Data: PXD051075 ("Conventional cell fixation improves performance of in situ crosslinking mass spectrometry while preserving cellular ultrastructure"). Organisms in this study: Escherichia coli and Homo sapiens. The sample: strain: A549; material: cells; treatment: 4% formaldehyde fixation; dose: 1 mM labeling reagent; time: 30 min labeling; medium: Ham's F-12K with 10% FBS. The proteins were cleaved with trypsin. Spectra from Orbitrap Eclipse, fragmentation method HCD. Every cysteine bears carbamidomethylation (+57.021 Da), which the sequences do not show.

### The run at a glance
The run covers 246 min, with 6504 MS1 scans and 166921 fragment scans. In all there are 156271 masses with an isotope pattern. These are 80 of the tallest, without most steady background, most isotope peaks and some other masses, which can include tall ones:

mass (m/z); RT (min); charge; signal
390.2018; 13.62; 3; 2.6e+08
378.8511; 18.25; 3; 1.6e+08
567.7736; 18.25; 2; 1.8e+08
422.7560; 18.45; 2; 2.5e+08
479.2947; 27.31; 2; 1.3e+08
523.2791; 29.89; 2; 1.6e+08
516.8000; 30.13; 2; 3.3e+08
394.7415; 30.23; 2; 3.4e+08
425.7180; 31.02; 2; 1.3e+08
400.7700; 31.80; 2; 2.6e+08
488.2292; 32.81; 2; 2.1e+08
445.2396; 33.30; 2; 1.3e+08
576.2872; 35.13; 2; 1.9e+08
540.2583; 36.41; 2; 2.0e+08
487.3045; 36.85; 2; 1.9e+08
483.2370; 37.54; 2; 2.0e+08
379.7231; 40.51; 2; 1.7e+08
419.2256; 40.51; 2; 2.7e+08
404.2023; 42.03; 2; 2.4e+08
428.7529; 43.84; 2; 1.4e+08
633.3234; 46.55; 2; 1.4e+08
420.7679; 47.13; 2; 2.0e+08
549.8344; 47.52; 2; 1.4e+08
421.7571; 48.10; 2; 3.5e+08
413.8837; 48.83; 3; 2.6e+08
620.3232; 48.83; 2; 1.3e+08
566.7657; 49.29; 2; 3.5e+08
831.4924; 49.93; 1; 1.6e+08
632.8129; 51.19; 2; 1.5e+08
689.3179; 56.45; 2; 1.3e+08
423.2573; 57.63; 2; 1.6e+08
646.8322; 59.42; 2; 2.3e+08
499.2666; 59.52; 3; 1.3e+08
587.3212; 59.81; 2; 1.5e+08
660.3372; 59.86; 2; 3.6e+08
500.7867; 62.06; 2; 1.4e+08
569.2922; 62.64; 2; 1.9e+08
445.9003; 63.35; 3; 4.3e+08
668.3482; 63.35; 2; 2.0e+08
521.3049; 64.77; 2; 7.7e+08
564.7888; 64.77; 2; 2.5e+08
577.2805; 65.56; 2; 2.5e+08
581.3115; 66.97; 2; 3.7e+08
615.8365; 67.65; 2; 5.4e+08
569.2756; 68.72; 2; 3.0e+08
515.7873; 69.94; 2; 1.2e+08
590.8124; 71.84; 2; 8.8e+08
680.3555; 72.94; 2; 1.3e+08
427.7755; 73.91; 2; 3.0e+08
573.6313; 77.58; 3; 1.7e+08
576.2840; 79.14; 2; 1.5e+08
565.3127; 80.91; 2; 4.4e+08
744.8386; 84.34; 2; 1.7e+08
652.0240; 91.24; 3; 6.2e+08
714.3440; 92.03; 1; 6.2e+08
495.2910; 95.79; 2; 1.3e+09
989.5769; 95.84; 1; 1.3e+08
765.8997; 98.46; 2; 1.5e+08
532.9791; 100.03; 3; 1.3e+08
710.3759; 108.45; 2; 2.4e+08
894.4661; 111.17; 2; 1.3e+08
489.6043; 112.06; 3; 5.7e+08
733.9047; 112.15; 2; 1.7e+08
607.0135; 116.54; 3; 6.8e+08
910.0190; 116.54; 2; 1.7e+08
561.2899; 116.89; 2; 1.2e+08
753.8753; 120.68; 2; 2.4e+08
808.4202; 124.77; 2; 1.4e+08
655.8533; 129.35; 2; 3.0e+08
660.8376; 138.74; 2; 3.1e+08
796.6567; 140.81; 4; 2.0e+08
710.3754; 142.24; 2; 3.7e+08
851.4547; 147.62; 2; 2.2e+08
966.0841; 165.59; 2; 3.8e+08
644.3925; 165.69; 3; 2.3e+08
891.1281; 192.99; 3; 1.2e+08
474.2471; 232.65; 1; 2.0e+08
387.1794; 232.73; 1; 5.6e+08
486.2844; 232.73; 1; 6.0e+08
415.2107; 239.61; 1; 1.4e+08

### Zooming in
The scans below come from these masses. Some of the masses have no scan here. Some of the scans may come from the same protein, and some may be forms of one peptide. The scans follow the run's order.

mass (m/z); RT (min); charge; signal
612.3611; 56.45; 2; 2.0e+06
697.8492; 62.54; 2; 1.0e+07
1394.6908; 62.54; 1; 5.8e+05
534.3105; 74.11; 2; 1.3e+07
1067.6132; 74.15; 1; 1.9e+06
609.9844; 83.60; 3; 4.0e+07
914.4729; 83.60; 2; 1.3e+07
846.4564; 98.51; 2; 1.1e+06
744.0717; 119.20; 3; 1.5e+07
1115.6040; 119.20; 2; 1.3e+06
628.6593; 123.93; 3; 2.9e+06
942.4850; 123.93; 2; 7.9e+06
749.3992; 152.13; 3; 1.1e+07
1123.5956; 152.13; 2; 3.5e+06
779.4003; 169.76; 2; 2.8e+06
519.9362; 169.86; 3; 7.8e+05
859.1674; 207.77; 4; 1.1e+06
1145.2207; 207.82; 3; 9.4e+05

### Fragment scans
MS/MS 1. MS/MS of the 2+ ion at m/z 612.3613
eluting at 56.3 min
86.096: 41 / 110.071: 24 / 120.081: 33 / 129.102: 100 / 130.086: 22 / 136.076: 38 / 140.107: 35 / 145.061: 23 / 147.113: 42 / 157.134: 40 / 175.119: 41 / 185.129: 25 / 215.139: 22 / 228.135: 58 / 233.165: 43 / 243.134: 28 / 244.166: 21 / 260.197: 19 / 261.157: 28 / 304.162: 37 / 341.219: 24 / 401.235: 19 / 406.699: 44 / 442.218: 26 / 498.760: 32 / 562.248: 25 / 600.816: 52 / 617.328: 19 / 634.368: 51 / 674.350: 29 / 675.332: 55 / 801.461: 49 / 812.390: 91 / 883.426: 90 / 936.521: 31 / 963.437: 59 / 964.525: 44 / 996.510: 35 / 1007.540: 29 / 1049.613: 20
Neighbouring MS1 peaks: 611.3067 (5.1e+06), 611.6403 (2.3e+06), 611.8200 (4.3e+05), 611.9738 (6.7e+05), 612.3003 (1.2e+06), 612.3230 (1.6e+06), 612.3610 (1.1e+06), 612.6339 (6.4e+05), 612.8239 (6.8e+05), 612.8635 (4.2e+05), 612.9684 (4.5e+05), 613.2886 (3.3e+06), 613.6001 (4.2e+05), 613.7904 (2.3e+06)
Annotated peaks:
147.113,y1
260.197,y2
801.461,b6
401.235,b6^2
964.525,b7
129.102,y1-H2O
130.086,y1-NH3
1049.613,y8-H2O
86.096,immonium L/I
136.076,immonium Y
Peptide: RYLSPK[Propionyl]YIK
Conf.: 85%

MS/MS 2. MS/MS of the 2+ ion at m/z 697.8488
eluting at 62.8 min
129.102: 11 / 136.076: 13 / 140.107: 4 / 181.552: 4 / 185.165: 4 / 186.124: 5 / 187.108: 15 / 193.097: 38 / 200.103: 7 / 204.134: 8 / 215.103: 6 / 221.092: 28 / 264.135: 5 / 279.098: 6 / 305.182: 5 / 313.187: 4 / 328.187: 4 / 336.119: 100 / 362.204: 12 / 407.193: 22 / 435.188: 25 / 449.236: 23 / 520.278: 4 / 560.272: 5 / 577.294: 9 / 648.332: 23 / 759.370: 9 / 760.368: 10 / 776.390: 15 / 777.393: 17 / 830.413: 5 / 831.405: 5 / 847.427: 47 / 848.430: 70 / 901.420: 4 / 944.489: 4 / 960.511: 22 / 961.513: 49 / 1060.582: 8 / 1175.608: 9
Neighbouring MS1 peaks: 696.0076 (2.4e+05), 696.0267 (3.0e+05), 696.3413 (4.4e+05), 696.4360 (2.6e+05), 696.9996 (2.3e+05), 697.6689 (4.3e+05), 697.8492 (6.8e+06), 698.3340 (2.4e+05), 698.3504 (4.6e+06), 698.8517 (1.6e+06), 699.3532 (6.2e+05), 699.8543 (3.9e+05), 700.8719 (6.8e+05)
Annotated peaks:
204.134,y2
305.182,y3
362.204,y4
449.236,y5
577.294,y6
648.332,y7
776.390,y8
847.427,y9
960.511,y10
221.092,b2
336.119,b3
435.188,b4
129.102,y1-H2O
186.124,y2-H2O
187.108,y2-NH3
560.272,y6-NH3
759.370,y8-NH3
193.097,a2
407.193,a4
200.103,internal AQ
215.103,internal DV
279.098,internal YD
313.187,internal IAQ
328.187,internal DVI
136.076,immonium Y
Peptide: GYDVIAQAQSGTGK
Conf.: 99%

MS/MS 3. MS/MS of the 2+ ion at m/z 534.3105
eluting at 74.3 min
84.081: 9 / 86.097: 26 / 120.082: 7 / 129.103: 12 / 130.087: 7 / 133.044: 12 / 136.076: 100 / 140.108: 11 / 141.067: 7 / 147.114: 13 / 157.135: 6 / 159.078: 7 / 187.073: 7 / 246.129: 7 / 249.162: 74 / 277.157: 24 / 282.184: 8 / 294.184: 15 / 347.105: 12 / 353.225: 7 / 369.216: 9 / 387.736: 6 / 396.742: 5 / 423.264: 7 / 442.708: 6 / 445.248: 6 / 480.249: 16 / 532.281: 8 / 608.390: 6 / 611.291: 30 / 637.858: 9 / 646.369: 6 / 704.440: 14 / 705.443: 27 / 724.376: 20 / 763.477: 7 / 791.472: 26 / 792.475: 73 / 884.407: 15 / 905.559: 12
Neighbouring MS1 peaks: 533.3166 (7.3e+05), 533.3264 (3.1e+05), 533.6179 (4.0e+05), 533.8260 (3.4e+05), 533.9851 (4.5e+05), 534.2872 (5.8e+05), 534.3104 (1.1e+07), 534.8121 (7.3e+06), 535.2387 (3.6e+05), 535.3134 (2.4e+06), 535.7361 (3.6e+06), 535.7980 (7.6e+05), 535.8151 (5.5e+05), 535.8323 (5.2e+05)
Annotated peaks:
147.114,y1
423.264,y3
704.440,y5
791.472,y6
277.157,b2
129.103,y1-H2O
130.087,y1-NH3
249.162,a2
282.184,internal PK[Propionyl]
369.216,internal SPK[Propionyl]
445.248,internal PK[Propionyl]Y
532.281,internal SPK[Propionyl]Y
84.081,immonium K-NH3
86.097,immonium L/I
136.076,immonium Y
Peptide: YLSPK[Propionyl]YIK
Conf.: 90%

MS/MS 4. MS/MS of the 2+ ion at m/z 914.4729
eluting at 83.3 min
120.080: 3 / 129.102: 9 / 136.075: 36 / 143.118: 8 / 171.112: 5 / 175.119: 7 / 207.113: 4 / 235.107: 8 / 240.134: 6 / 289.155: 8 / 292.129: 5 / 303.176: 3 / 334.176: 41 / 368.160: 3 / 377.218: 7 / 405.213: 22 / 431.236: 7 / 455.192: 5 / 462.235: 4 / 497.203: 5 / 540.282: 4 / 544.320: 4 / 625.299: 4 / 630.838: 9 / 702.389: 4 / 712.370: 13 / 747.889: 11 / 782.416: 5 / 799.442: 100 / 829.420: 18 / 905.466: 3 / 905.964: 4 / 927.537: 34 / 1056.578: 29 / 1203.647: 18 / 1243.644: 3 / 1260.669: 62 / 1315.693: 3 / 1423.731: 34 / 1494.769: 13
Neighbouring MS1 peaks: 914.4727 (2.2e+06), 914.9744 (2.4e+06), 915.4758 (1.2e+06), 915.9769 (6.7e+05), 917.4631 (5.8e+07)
Annotated peaks:
175.119,y1
303.176,y2
431.236,y3
544.320,y4
702.389,y6
799.442,y7
927.537,y8
1056.578,y9
1203.647,y10
1260.669,y11
630.838,y11^2
1423.731,y12
712.370,y12^2
1494.769,y13
747.889,y13^2
829.420,y14^2
171.112,b2
334.176,b3
405.213,b4
625.299,b6
782.416,y7-NH3
1243.644,y11-NH3
143.118,a2
377.218,a4
905.466,prec-H2O^2
905.964,prec-NH3^2
207.113,internal YA-CO
235.107,internal YA
292.129,internal AYG
368.160,internal YGF
455.192,internal YAYG
462.235,internal GFEK
497.203,internal YGFE
120.080,immonium F
136.075,immonium Y
Peptide: GIYAYGFEKPSAIQQR
Conf.: 99%

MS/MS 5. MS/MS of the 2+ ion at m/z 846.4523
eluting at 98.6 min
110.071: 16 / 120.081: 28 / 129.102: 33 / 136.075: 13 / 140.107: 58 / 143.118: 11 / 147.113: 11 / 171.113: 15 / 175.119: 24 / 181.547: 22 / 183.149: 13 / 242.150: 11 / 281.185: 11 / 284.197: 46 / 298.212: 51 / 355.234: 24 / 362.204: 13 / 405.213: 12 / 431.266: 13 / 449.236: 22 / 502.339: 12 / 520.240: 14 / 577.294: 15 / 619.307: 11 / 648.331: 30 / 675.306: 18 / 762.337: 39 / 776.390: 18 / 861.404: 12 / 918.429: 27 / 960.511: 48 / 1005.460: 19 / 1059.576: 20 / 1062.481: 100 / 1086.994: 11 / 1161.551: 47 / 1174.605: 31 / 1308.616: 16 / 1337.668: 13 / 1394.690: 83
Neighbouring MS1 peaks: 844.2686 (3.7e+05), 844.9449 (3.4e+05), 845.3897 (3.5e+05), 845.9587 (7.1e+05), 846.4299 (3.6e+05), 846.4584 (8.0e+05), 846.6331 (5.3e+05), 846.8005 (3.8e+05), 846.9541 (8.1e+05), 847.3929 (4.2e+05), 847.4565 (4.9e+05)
Against scan 2, the neutral mass is about 297.21 Da heavier. The peaks in common include that scan's y4, y5, y6, y7, y8 and y10.
Annotated peaks:
147.113,y1
362.204,y4
449.236,y5
577.294,y6
648.331,y7
776.390,y8
960.511,y10
1059.576,y11
1174.605,y12
1337.668,y13
1394.690,y14
298.212,b2
355.234,b3
129.102,y1-H2O
281.185,b2-NH3
284.197,internal VIA
405.213,internal K[Propionyl]GY
520.240,internal K[Propionyl]GYD
136.075,immonium Y
Peptide: IK[Propionyl]GYDVIAQAQSGTGK
Conf.: 90%

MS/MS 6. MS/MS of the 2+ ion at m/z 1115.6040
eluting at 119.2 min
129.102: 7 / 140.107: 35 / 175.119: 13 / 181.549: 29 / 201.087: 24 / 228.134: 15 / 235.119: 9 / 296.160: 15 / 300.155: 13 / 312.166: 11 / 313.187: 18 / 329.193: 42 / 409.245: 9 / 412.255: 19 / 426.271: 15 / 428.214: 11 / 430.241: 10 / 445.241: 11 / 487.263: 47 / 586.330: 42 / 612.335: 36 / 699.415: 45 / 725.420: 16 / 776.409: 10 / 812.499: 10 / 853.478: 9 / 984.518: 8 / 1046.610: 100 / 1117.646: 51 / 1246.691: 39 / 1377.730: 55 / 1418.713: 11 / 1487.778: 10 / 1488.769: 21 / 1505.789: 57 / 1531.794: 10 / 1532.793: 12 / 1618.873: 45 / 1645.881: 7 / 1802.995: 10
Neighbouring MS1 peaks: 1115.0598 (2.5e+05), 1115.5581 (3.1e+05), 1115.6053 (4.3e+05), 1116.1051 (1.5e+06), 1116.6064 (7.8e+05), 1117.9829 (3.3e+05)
Annotated peaks:
175.119,y1
329.193,y3
430.241,y4
487.263,y5
586.330,y6
699.415,y7
812.499,y8
1046.610,y10
1117.646,y11
1246.691,y12
1377.730,y13
1505.789,y14
1618.873,y15
1802.995,y16
201.087,b2
300.155,b3
428.214,b4
612.335,b5
725.420,b6
853.478,b7
984.518,b8
1418.713,b12
1531.794,b13
312.166,y3-NH3
1487.778,y14-H2O
1488.769,y14-NH3
228.134,internal VQ
235.119,internal PH
313.187,internal QK[Propionyl]
412.255,internal VQK[Propionyl]
426.271,internal QK[Propionyl]L
1532.793,b13 M+1
Peptide: AEVQK[Propionyl]LQMEAPHIIVGTPGR
Conf.: 90%

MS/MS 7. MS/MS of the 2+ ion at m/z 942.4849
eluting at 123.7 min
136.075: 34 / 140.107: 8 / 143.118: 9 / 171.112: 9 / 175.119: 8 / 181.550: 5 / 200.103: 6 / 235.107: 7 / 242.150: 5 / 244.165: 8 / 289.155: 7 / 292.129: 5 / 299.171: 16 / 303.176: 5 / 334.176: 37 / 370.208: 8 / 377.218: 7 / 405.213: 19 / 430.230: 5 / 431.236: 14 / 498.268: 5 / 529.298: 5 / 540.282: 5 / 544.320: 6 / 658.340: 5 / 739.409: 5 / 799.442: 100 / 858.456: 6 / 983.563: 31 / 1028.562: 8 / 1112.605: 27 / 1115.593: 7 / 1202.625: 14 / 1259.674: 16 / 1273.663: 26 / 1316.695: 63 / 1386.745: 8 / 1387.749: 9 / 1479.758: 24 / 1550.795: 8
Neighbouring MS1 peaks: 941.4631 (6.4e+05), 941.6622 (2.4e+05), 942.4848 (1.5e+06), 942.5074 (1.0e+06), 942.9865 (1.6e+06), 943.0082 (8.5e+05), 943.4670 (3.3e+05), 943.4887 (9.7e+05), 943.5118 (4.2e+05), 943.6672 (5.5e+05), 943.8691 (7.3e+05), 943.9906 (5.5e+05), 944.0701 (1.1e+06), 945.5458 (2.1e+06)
Compared with scan 4, this peptide measures about 56.02 Da heavier. The peaks in common include that scan's b2, b3, b4, y1, y2, y3, y4 and y7. Moved by the same mass: scan 4's y8 to 983.563, y9 to 1112.605, y10 to 1259.674, y11 to 1316.695, y12 to 1479.758.
Annotated peaks:
175.119,y1
303.176,y2
431.236,y3
544.320,y4
799.442,y7
983.563,y8
1112.605,y9
1259.674,y10
1316.695,y11
1479.758,y12
1550.795,y13
171.112,b2
334.176,b3
405.213,b4
143.118,a2
377.218,a4
235.107,internal YA
242.150,internal IQ
292.129,internal AYG
370.208,internal IQQ
136.075,immonium Y
Peptide: GIYAYGFEK[Propionyl]PSAIQQR
Conf.: 90%

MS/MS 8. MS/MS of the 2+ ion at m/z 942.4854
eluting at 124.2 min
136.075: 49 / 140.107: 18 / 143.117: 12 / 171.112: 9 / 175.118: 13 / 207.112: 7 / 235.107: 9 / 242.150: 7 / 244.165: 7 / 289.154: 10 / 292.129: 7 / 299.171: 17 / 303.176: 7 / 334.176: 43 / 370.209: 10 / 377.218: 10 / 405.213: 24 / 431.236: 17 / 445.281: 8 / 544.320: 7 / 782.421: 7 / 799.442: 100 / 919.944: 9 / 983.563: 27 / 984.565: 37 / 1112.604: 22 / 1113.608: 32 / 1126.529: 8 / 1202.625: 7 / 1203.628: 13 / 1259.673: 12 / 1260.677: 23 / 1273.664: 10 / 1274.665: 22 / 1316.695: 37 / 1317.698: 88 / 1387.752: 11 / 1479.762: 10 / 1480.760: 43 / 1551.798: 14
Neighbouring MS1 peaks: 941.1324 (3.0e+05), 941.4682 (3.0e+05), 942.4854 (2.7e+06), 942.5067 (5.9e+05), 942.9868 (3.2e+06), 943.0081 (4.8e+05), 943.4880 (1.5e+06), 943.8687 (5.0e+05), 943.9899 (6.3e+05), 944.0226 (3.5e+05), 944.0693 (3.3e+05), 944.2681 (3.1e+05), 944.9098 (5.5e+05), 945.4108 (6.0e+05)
The same precursor as scan 7. The peaks in common include scan 7's y3, y4, y7, y8, y9, y10, y11 and y12.
Annotated peaks:
175.118,y1
303.176,y2
431.236,y3
544.320,y4
799.442,y7
983.563,y8
1112.604,y9
1259.673,y10
1316.695,y11
1479.762,y12
171.112,b2
334.176,b3
405.213,b4
782.421,y7-NH3
143.117,a2
377.218,a4
207.112,internal YA-CO
235.107,internal YA
242.150,internal IQ
292.129,internal AYG
370.209,internal IQQ
136.075,immonium Y
Peptide: GIYAYGFEK[Propionyl]PSAIQQR
Conf.: 90%

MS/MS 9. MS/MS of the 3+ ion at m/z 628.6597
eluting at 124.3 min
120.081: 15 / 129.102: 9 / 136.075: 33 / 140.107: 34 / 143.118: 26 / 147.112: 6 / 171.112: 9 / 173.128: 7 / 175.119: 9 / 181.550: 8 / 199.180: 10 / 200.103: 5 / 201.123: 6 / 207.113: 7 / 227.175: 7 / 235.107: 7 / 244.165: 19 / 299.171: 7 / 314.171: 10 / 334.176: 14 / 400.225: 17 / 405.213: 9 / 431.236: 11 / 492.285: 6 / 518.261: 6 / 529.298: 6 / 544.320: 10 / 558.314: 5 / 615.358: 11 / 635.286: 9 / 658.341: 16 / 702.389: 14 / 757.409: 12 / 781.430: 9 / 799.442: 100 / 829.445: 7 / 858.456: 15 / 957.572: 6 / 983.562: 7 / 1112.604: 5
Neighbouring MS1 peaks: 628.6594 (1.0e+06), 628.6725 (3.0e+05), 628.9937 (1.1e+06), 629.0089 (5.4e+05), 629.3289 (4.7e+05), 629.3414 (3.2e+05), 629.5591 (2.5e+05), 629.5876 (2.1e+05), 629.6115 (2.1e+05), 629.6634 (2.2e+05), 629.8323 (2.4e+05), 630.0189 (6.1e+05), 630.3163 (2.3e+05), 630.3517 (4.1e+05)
The same neutral mass as scan 8, at another charge and at about the same time. Shared peaks include scan 8's b3, b4, y1, y3, y4, y7, y8 and y9.
Annotated peaks:
175.119,y1
431.236,y3
544.320,y4
615.358,y5
702.389,y6
799.442,y7
400.225,y7^2
983.562,y8
492.285,y8^2
1112.604,y9
171.112,b2
334.176,b3
405.213,b4
781.430,y7-H2O
143.118,a2
207.113,internal YA-CO
235.107,internal YA
314.171,internal EK[Propionyl]
518.261,internal GFEK[Propionyl]
120.081,immonium F
136.075,immonium Y
Peptide: GIYAYGFEK[Propionyl]PSAIQQR
Conf.: 90%

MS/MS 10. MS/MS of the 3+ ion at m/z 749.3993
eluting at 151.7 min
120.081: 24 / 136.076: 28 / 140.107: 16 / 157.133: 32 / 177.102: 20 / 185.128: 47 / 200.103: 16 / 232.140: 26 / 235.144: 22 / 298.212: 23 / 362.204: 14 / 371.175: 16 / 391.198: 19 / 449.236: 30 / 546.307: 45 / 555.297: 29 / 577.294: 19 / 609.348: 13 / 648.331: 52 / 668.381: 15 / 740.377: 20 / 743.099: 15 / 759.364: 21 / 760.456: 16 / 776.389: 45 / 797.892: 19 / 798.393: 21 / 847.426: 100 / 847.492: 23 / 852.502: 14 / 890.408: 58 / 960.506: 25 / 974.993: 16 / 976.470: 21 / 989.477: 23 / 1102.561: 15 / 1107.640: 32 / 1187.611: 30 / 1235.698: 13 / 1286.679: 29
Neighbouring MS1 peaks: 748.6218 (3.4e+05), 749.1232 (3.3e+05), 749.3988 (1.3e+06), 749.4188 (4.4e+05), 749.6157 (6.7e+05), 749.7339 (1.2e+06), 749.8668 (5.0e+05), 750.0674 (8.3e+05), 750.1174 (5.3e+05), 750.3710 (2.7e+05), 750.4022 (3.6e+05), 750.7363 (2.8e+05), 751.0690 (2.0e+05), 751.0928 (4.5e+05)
Compared with scan 5, this peptide measures about 554.29 Da heavier. The peaks in common include that scan's y4, y5, y6, y7, y8 and y10. Shifted by that mass: that scan's b2 to 852.502 (b7 here).
Annotated peaks:
362.204,y4
449.236,y5
577.294,y6
648.331,y7
776.389,y8
847.426,y9
960.506,y10
974.993,y18^2
185.128,b2
298.212,b3
555.297,b5
668.381,b6
852.502,b7
1187.611,b10
1286.679,b11
759.364,y8-NH3
157.133,a2
200.103,internal AQ
371.175,internal LPC
136.076,immonium Y
Peptide: AILPCIK[Propionyl]GYDVIAQAQSGTGK
Conf.: 70%
Alternative assignments: AIIPCIK[Propionyl]GYDVIAQAQSGTGK [20%]

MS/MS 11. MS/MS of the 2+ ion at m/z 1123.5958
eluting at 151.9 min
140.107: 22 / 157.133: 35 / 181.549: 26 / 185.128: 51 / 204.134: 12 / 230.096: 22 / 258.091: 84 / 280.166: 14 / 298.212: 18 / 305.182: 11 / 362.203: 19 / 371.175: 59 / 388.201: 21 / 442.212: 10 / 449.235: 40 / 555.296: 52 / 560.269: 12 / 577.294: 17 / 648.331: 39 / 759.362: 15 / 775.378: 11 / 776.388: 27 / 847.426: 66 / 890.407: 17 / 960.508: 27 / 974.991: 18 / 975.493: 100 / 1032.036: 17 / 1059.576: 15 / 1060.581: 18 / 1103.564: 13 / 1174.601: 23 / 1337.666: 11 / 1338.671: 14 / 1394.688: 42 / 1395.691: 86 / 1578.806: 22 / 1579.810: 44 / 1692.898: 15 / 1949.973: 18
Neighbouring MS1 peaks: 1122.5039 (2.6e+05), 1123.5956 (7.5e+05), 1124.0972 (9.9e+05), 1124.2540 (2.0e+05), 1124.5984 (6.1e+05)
Compared with scan 5, this peptide measures about 554.29 Da heavier. Shared peaks include scan 5's y6, y7, y8, y10, y11, y12, y13 and y14.
Annotated peaks:
204.134,y2
305.182,y3
362.203,y4
449.235,y5
577.294,y6
648.331,y7
776.388,y8
847.426,y9
960.508,y10
1059.576,y11
1174.601,y12
1337.666,y13
1394.688,y14
1578.806,y15
974.991,y18^2
185.128,b2
298.212,b3
555.296,b5
560.269,y6-NH3
759.362,y8-NH3
157.133,a2
230.096,internal PC-CO
258.091,internal PC
371.175,internal LPC
775.378,internal PCIK[Propionyl]GY
1060.581,y11 M+1
1338.671,y13 M+1
Peptide: AILPCIK[Propionyl]GYDVIAQAQSGTGK
Conf.: 70%
Alternative assignments: AIIPCIK[Propionyl]GYDVIAQAQSGTGK [20%]

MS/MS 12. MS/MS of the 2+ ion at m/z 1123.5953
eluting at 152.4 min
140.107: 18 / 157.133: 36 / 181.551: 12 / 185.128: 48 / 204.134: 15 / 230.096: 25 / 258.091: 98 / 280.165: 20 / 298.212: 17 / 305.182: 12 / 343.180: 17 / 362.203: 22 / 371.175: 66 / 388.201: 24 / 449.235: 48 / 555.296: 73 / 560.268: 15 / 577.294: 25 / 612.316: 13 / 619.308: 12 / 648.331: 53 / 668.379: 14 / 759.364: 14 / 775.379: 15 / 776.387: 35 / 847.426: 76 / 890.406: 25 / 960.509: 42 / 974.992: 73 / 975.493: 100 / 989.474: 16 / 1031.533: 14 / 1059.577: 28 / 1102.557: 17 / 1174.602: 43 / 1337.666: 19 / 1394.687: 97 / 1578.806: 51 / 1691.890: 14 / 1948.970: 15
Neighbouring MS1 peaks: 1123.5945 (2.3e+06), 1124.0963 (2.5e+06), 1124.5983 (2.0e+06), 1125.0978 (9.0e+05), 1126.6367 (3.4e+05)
Against scan 5, the neutral mass is about 554.29 Da heavier. Recurring here: that scan's y6, y7, y8, y10, y11, y12, y13 and y14.
Annotated peaks:
204.134,y2
305.182,y3
362.203,y4
449.235,y5
577.294,y6
648.331,y7
776.387,y8
847.426,y9
960.509,y10
1059.577,y11
1174.602,y12
1337.666,y13
1394.687,y14
1578.806,y15
1691.890,y16
1948.970,y18
974.992,y18^2
1031.533,y19^2
185.128,b2
298.212,b3
555.296,b5
668.379,b6
560.268,y6-NH3
759.364,y8-NH3
157.133,a2
230.096,internal PC-CO
258.091,internal PC
371.175,internal LPC
612.316,internal PCIK[Propionyl]G
775.379,internal PCIK[Propionyl]GY
975.493,y18^2 M+1
Peptide: AILPCIK[Propionyl]GYDVIAQAQSGTGK
Conf.: 70%
Alternative assignments: AIIPCIK[Propionyl]GYDVIAQAQSGTGK [20%]

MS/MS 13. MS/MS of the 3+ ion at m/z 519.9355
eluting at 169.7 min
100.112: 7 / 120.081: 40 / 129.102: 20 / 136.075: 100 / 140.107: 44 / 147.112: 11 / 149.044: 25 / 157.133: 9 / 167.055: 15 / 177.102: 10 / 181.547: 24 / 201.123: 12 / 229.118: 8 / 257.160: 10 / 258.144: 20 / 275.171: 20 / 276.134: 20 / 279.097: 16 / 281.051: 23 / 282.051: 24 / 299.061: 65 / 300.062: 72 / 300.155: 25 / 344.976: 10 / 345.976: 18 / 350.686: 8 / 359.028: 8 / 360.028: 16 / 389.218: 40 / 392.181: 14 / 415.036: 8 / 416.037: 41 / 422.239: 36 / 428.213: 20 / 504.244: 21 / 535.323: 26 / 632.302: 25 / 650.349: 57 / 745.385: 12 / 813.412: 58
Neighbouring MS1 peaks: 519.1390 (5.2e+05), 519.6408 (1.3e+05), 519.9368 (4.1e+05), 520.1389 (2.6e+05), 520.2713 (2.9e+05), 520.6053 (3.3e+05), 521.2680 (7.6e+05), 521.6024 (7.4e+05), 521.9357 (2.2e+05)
Annotated peaks:
147.112,y1
275.171,y2
422.239,y3
535.323,y4
650.349,y5
813.412,y6
389.218,b3
504.244,b4
632.302,b5
745.385,b6
129.102,y1-H2O
257.160,y2-H2O
258.144,y2-NH3
177.102,a2
201.123,internal DI-CO
229.118,internal DI
276.134,internal FQ
279.097,internal YD
300.155,internal K[Propionyl]D
392.181,internal IYD
428.213,internal K[Propionyl]DQ
120.081,immonium F
136.075,immonium Y
Peptide: GFK[Propionyl]DQIYDIFQK
Conf.: 85%

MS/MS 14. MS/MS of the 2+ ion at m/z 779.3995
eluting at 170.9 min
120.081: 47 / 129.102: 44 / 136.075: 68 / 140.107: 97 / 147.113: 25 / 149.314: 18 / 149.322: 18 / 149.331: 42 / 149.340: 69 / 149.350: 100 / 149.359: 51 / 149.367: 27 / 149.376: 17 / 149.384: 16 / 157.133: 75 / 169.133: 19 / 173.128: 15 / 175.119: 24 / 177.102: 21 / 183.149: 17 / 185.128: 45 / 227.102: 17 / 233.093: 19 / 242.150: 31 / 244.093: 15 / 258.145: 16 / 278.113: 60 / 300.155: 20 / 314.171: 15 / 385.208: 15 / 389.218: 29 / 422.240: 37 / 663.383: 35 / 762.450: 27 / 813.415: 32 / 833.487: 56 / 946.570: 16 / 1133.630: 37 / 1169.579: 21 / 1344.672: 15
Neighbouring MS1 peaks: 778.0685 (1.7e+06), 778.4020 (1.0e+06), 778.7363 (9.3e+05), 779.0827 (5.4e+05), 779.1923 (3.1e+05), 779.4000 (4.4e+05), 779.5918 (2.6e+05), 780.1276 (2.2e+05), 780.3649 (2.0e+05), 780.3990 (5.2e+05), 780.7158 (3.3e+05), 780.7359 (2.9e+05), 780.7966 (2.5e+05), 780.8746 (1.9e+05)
Annotated peaks:
147.113,y1
422.240,y3
813.415,y6
1169.579,y9
389.218,b3
129.102,y1-H2O
258.145,y2-NH3
177.102,a2
120.081,immonium F
136.075,immonium Y
Peptide: GFK[Propionyl]DQIYDIFQK
Conf.: 40%

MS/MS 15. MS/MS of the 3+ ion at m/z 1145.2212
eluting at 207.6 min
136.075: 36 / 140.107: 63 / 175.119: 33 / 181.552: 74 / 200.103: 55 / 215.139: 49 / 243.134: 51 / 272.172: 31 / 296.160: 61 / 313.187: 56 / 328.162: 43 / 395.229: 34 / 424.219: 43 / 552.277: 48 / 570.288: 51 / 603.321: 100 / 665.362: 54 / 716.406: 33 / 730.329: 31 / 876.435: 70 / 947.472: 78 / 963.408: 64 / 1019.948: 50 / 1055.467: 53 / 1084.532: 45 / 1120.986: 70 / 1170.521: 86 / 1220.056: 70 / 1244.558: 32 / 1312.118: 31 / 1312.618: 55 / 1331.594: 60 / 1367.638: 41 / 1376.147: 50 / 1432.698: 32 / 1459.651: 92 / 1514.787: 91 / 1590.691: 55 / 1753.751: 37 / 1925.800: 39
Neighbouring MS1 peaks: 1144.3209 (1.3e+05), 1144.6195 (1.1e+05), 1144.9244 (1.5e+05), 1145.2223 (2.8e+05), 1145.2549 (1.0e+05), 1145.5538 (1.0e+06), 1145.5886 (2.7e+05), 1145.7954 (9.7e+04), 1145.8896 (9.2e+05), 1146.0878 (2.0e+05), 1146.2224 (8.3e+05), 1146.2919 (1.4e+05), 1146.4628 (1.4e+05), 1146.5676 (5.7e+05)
Annotated peaks:
175.119,y1
603.321,y6
716.406,y7
876.435,y8
947.472,y9
1084.532,y10
1244.558,y11
1331.594,y12
1459.651,y14
730.329,y14^2
1590.691,y15
1753.751,y16
1925.800,y18
963.408,y18^2
1019.948,y19^2
1055.467,y20^2
1120.986,y21^2
1170.521,y22^2
1220.056,y23^2
1312.118,y24^2
1376.147,y25^2
1432.698,y26^2
243.134,b2
570.288,b5
1367.638,y25-NH3^2
296.160,b3-H2O
424.219,b4-H2O
552.277,b5-H2O
665.362,b6-H2O
215.139,a2
200.103,internal AQ
313.187,internal QK[Propionyl]
328.162,internal AQQ
136.075,immonium Y
1312.618,y24^2 M+1
Peptide: ELAQQIQK[Propionyl]VVMALGDYMGASCHACIGGTNVR
Conf.: 90%

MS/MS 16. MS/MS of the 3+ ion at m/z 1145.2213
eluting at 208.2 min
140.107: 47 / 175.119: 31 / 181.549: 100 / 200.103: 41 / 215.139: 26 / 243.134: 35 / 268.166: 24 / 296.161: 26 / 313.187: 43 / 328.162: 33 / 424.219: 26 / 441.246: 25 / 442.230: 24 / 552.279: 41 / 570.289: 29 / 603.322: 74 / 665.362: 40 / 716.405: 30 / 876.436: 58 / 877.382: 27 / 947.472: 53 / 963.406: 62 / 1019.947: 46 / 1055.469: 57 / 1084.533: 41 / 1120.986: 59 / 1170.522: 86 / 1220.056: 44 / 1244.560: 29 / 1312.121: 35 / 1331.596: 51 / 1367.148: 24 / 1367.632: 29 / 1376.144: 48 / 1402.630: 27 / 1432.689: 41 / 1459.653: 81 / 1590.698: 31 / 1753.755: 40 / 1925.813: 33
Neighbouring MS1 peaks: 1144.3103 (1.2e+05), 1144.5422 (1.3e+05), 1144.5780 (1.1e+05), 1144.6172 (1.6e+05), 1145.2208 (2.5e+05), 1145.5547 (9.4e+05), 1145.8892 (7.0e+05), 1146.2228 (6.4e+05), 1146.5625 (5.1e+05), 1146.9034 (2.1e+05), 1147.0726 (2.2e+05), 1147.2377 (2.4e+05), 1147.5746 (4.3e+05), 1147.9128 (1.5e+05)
The same precursor as scan 15. Shared peaks include scan 15's y19^2, y20^2, y21^2, y22^2, y23^2, y24^2, y25^2 and y26^2.
Annotated peaks:
175.119,y1
603.322,y6
716.405,y7
876.436,y8
947.472,y9
1084.533,y10
1244.560,y11
1331.596,y12
1402.630,y13
1459.653,y14
1590.698,y15
1753.755,y16
877.382,y16^2
1925.813,y18
963.406,y18^2
1019.947,y19^2
1055.469,y20^2
1120.986,y21^2
1170.522,y22^2
1220.056,y23^2
1312.121,y24^2
1376.144,y25^2
1432.689,y26^2
243.134,b2
442.230,b4
570.289,b5
1367.148,y25-H2O^2
1367.632,y25-NH3^2
296.161,b3-H2O
424.219,b4-H2O
552.279,b5-H2O
665.362,b6-H2O
215.139,a2
200.103,internal AQ
313.187,internal QK[Propionyl]
328.162,internal AQQ
441.246,internal LAQQ
Peptide: ELAQQIQK[Propionyl]VVMALGDYMGASCHACIGGTNVR
Conf.: 90%

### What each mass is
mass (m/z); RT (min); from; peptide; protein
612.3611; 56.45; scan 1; RYLSPK[Propionyl]YIK; EIF4A1
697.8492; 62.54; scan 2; GYDVIAQAQSGTGK; EIF4A1 (or a close relative)
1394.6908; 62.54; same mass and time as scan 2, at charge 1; GYDVIAQAQSGTGK; EIF4A1 (or a close relative)
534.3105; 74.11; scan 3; YLSPK[Propionyl]YIK; EIF4A1
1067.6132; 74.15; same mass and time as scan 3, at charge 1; YLSPK[Propionyl]YIK; EIF4A1
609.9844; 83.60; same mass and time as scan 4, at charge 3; GIYAYGFEKPSAIQQR; EIF4A1 (or a close relative)
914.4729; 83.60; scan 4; GIYAYGFEKPSAIQQR; EIF4A1 (or a close relative)
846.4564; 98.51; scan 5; IK[Propionyl]GYDVIAQAQSGTGK; EIF4A1 (or a close relative)
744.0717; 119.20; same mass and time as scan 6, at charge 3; AEVQK[Propionyl]LQMEAPHIIVGTPGR; EIF4A1
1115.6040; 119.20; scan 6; AEVQK[Propionyl]LQMEAPHIIVGTPGR; EIF4A1
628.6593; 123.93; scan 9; GIYAYGFEK[Propionyl]PSAIQQR; EIF4A1 (or a close relative)
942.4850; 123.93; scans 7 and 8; GIYAYGFEK[Propionyl]PSAIQQR; EIF4A1 (or a close relative)
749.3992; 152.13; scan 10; AILPCIK[Propionyl]GYDVIAQAQSGTGK (I or L uncertain); EIF4A1 (or a close relative)
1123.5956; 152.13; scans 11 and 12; AILPCIK[Propionyl]GYDVIAQAQSGTGK (I or L uncertain); EIF4A1 (or a close relative)
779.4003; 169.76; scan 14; GFK[Propionyl]DQIYDIFQK (only a guess); EIF4A1, if the peptide is right
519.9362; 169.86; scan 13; GFK[Propionyl]DQIYDIFQK; EIF4A1
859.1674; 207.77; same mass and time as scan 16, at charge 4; ELAQQIQK[Propionyl]VVMALGDYMGASCHACIGGTNVR; EIF4A1
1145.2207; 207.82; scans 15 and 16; ELAQQIQK[Propionyl]VVMALGDYMGASCHACIGGTNVR; EIF4A1

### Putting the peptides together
- Scans 1, 2, 3, 4, 5, 6, 7, 8, 9, 10, 11, 12, 13, 15 and 16: 9 peptides of Eukaryotic initiation factor 4A-I (EIF4A1, P60842). These scans cover residues 46-82, 111-161, 169-177 and 191-202 of its 406 residues. 4 of the peptides could also come from a close relative. Scan 14 may belong here too.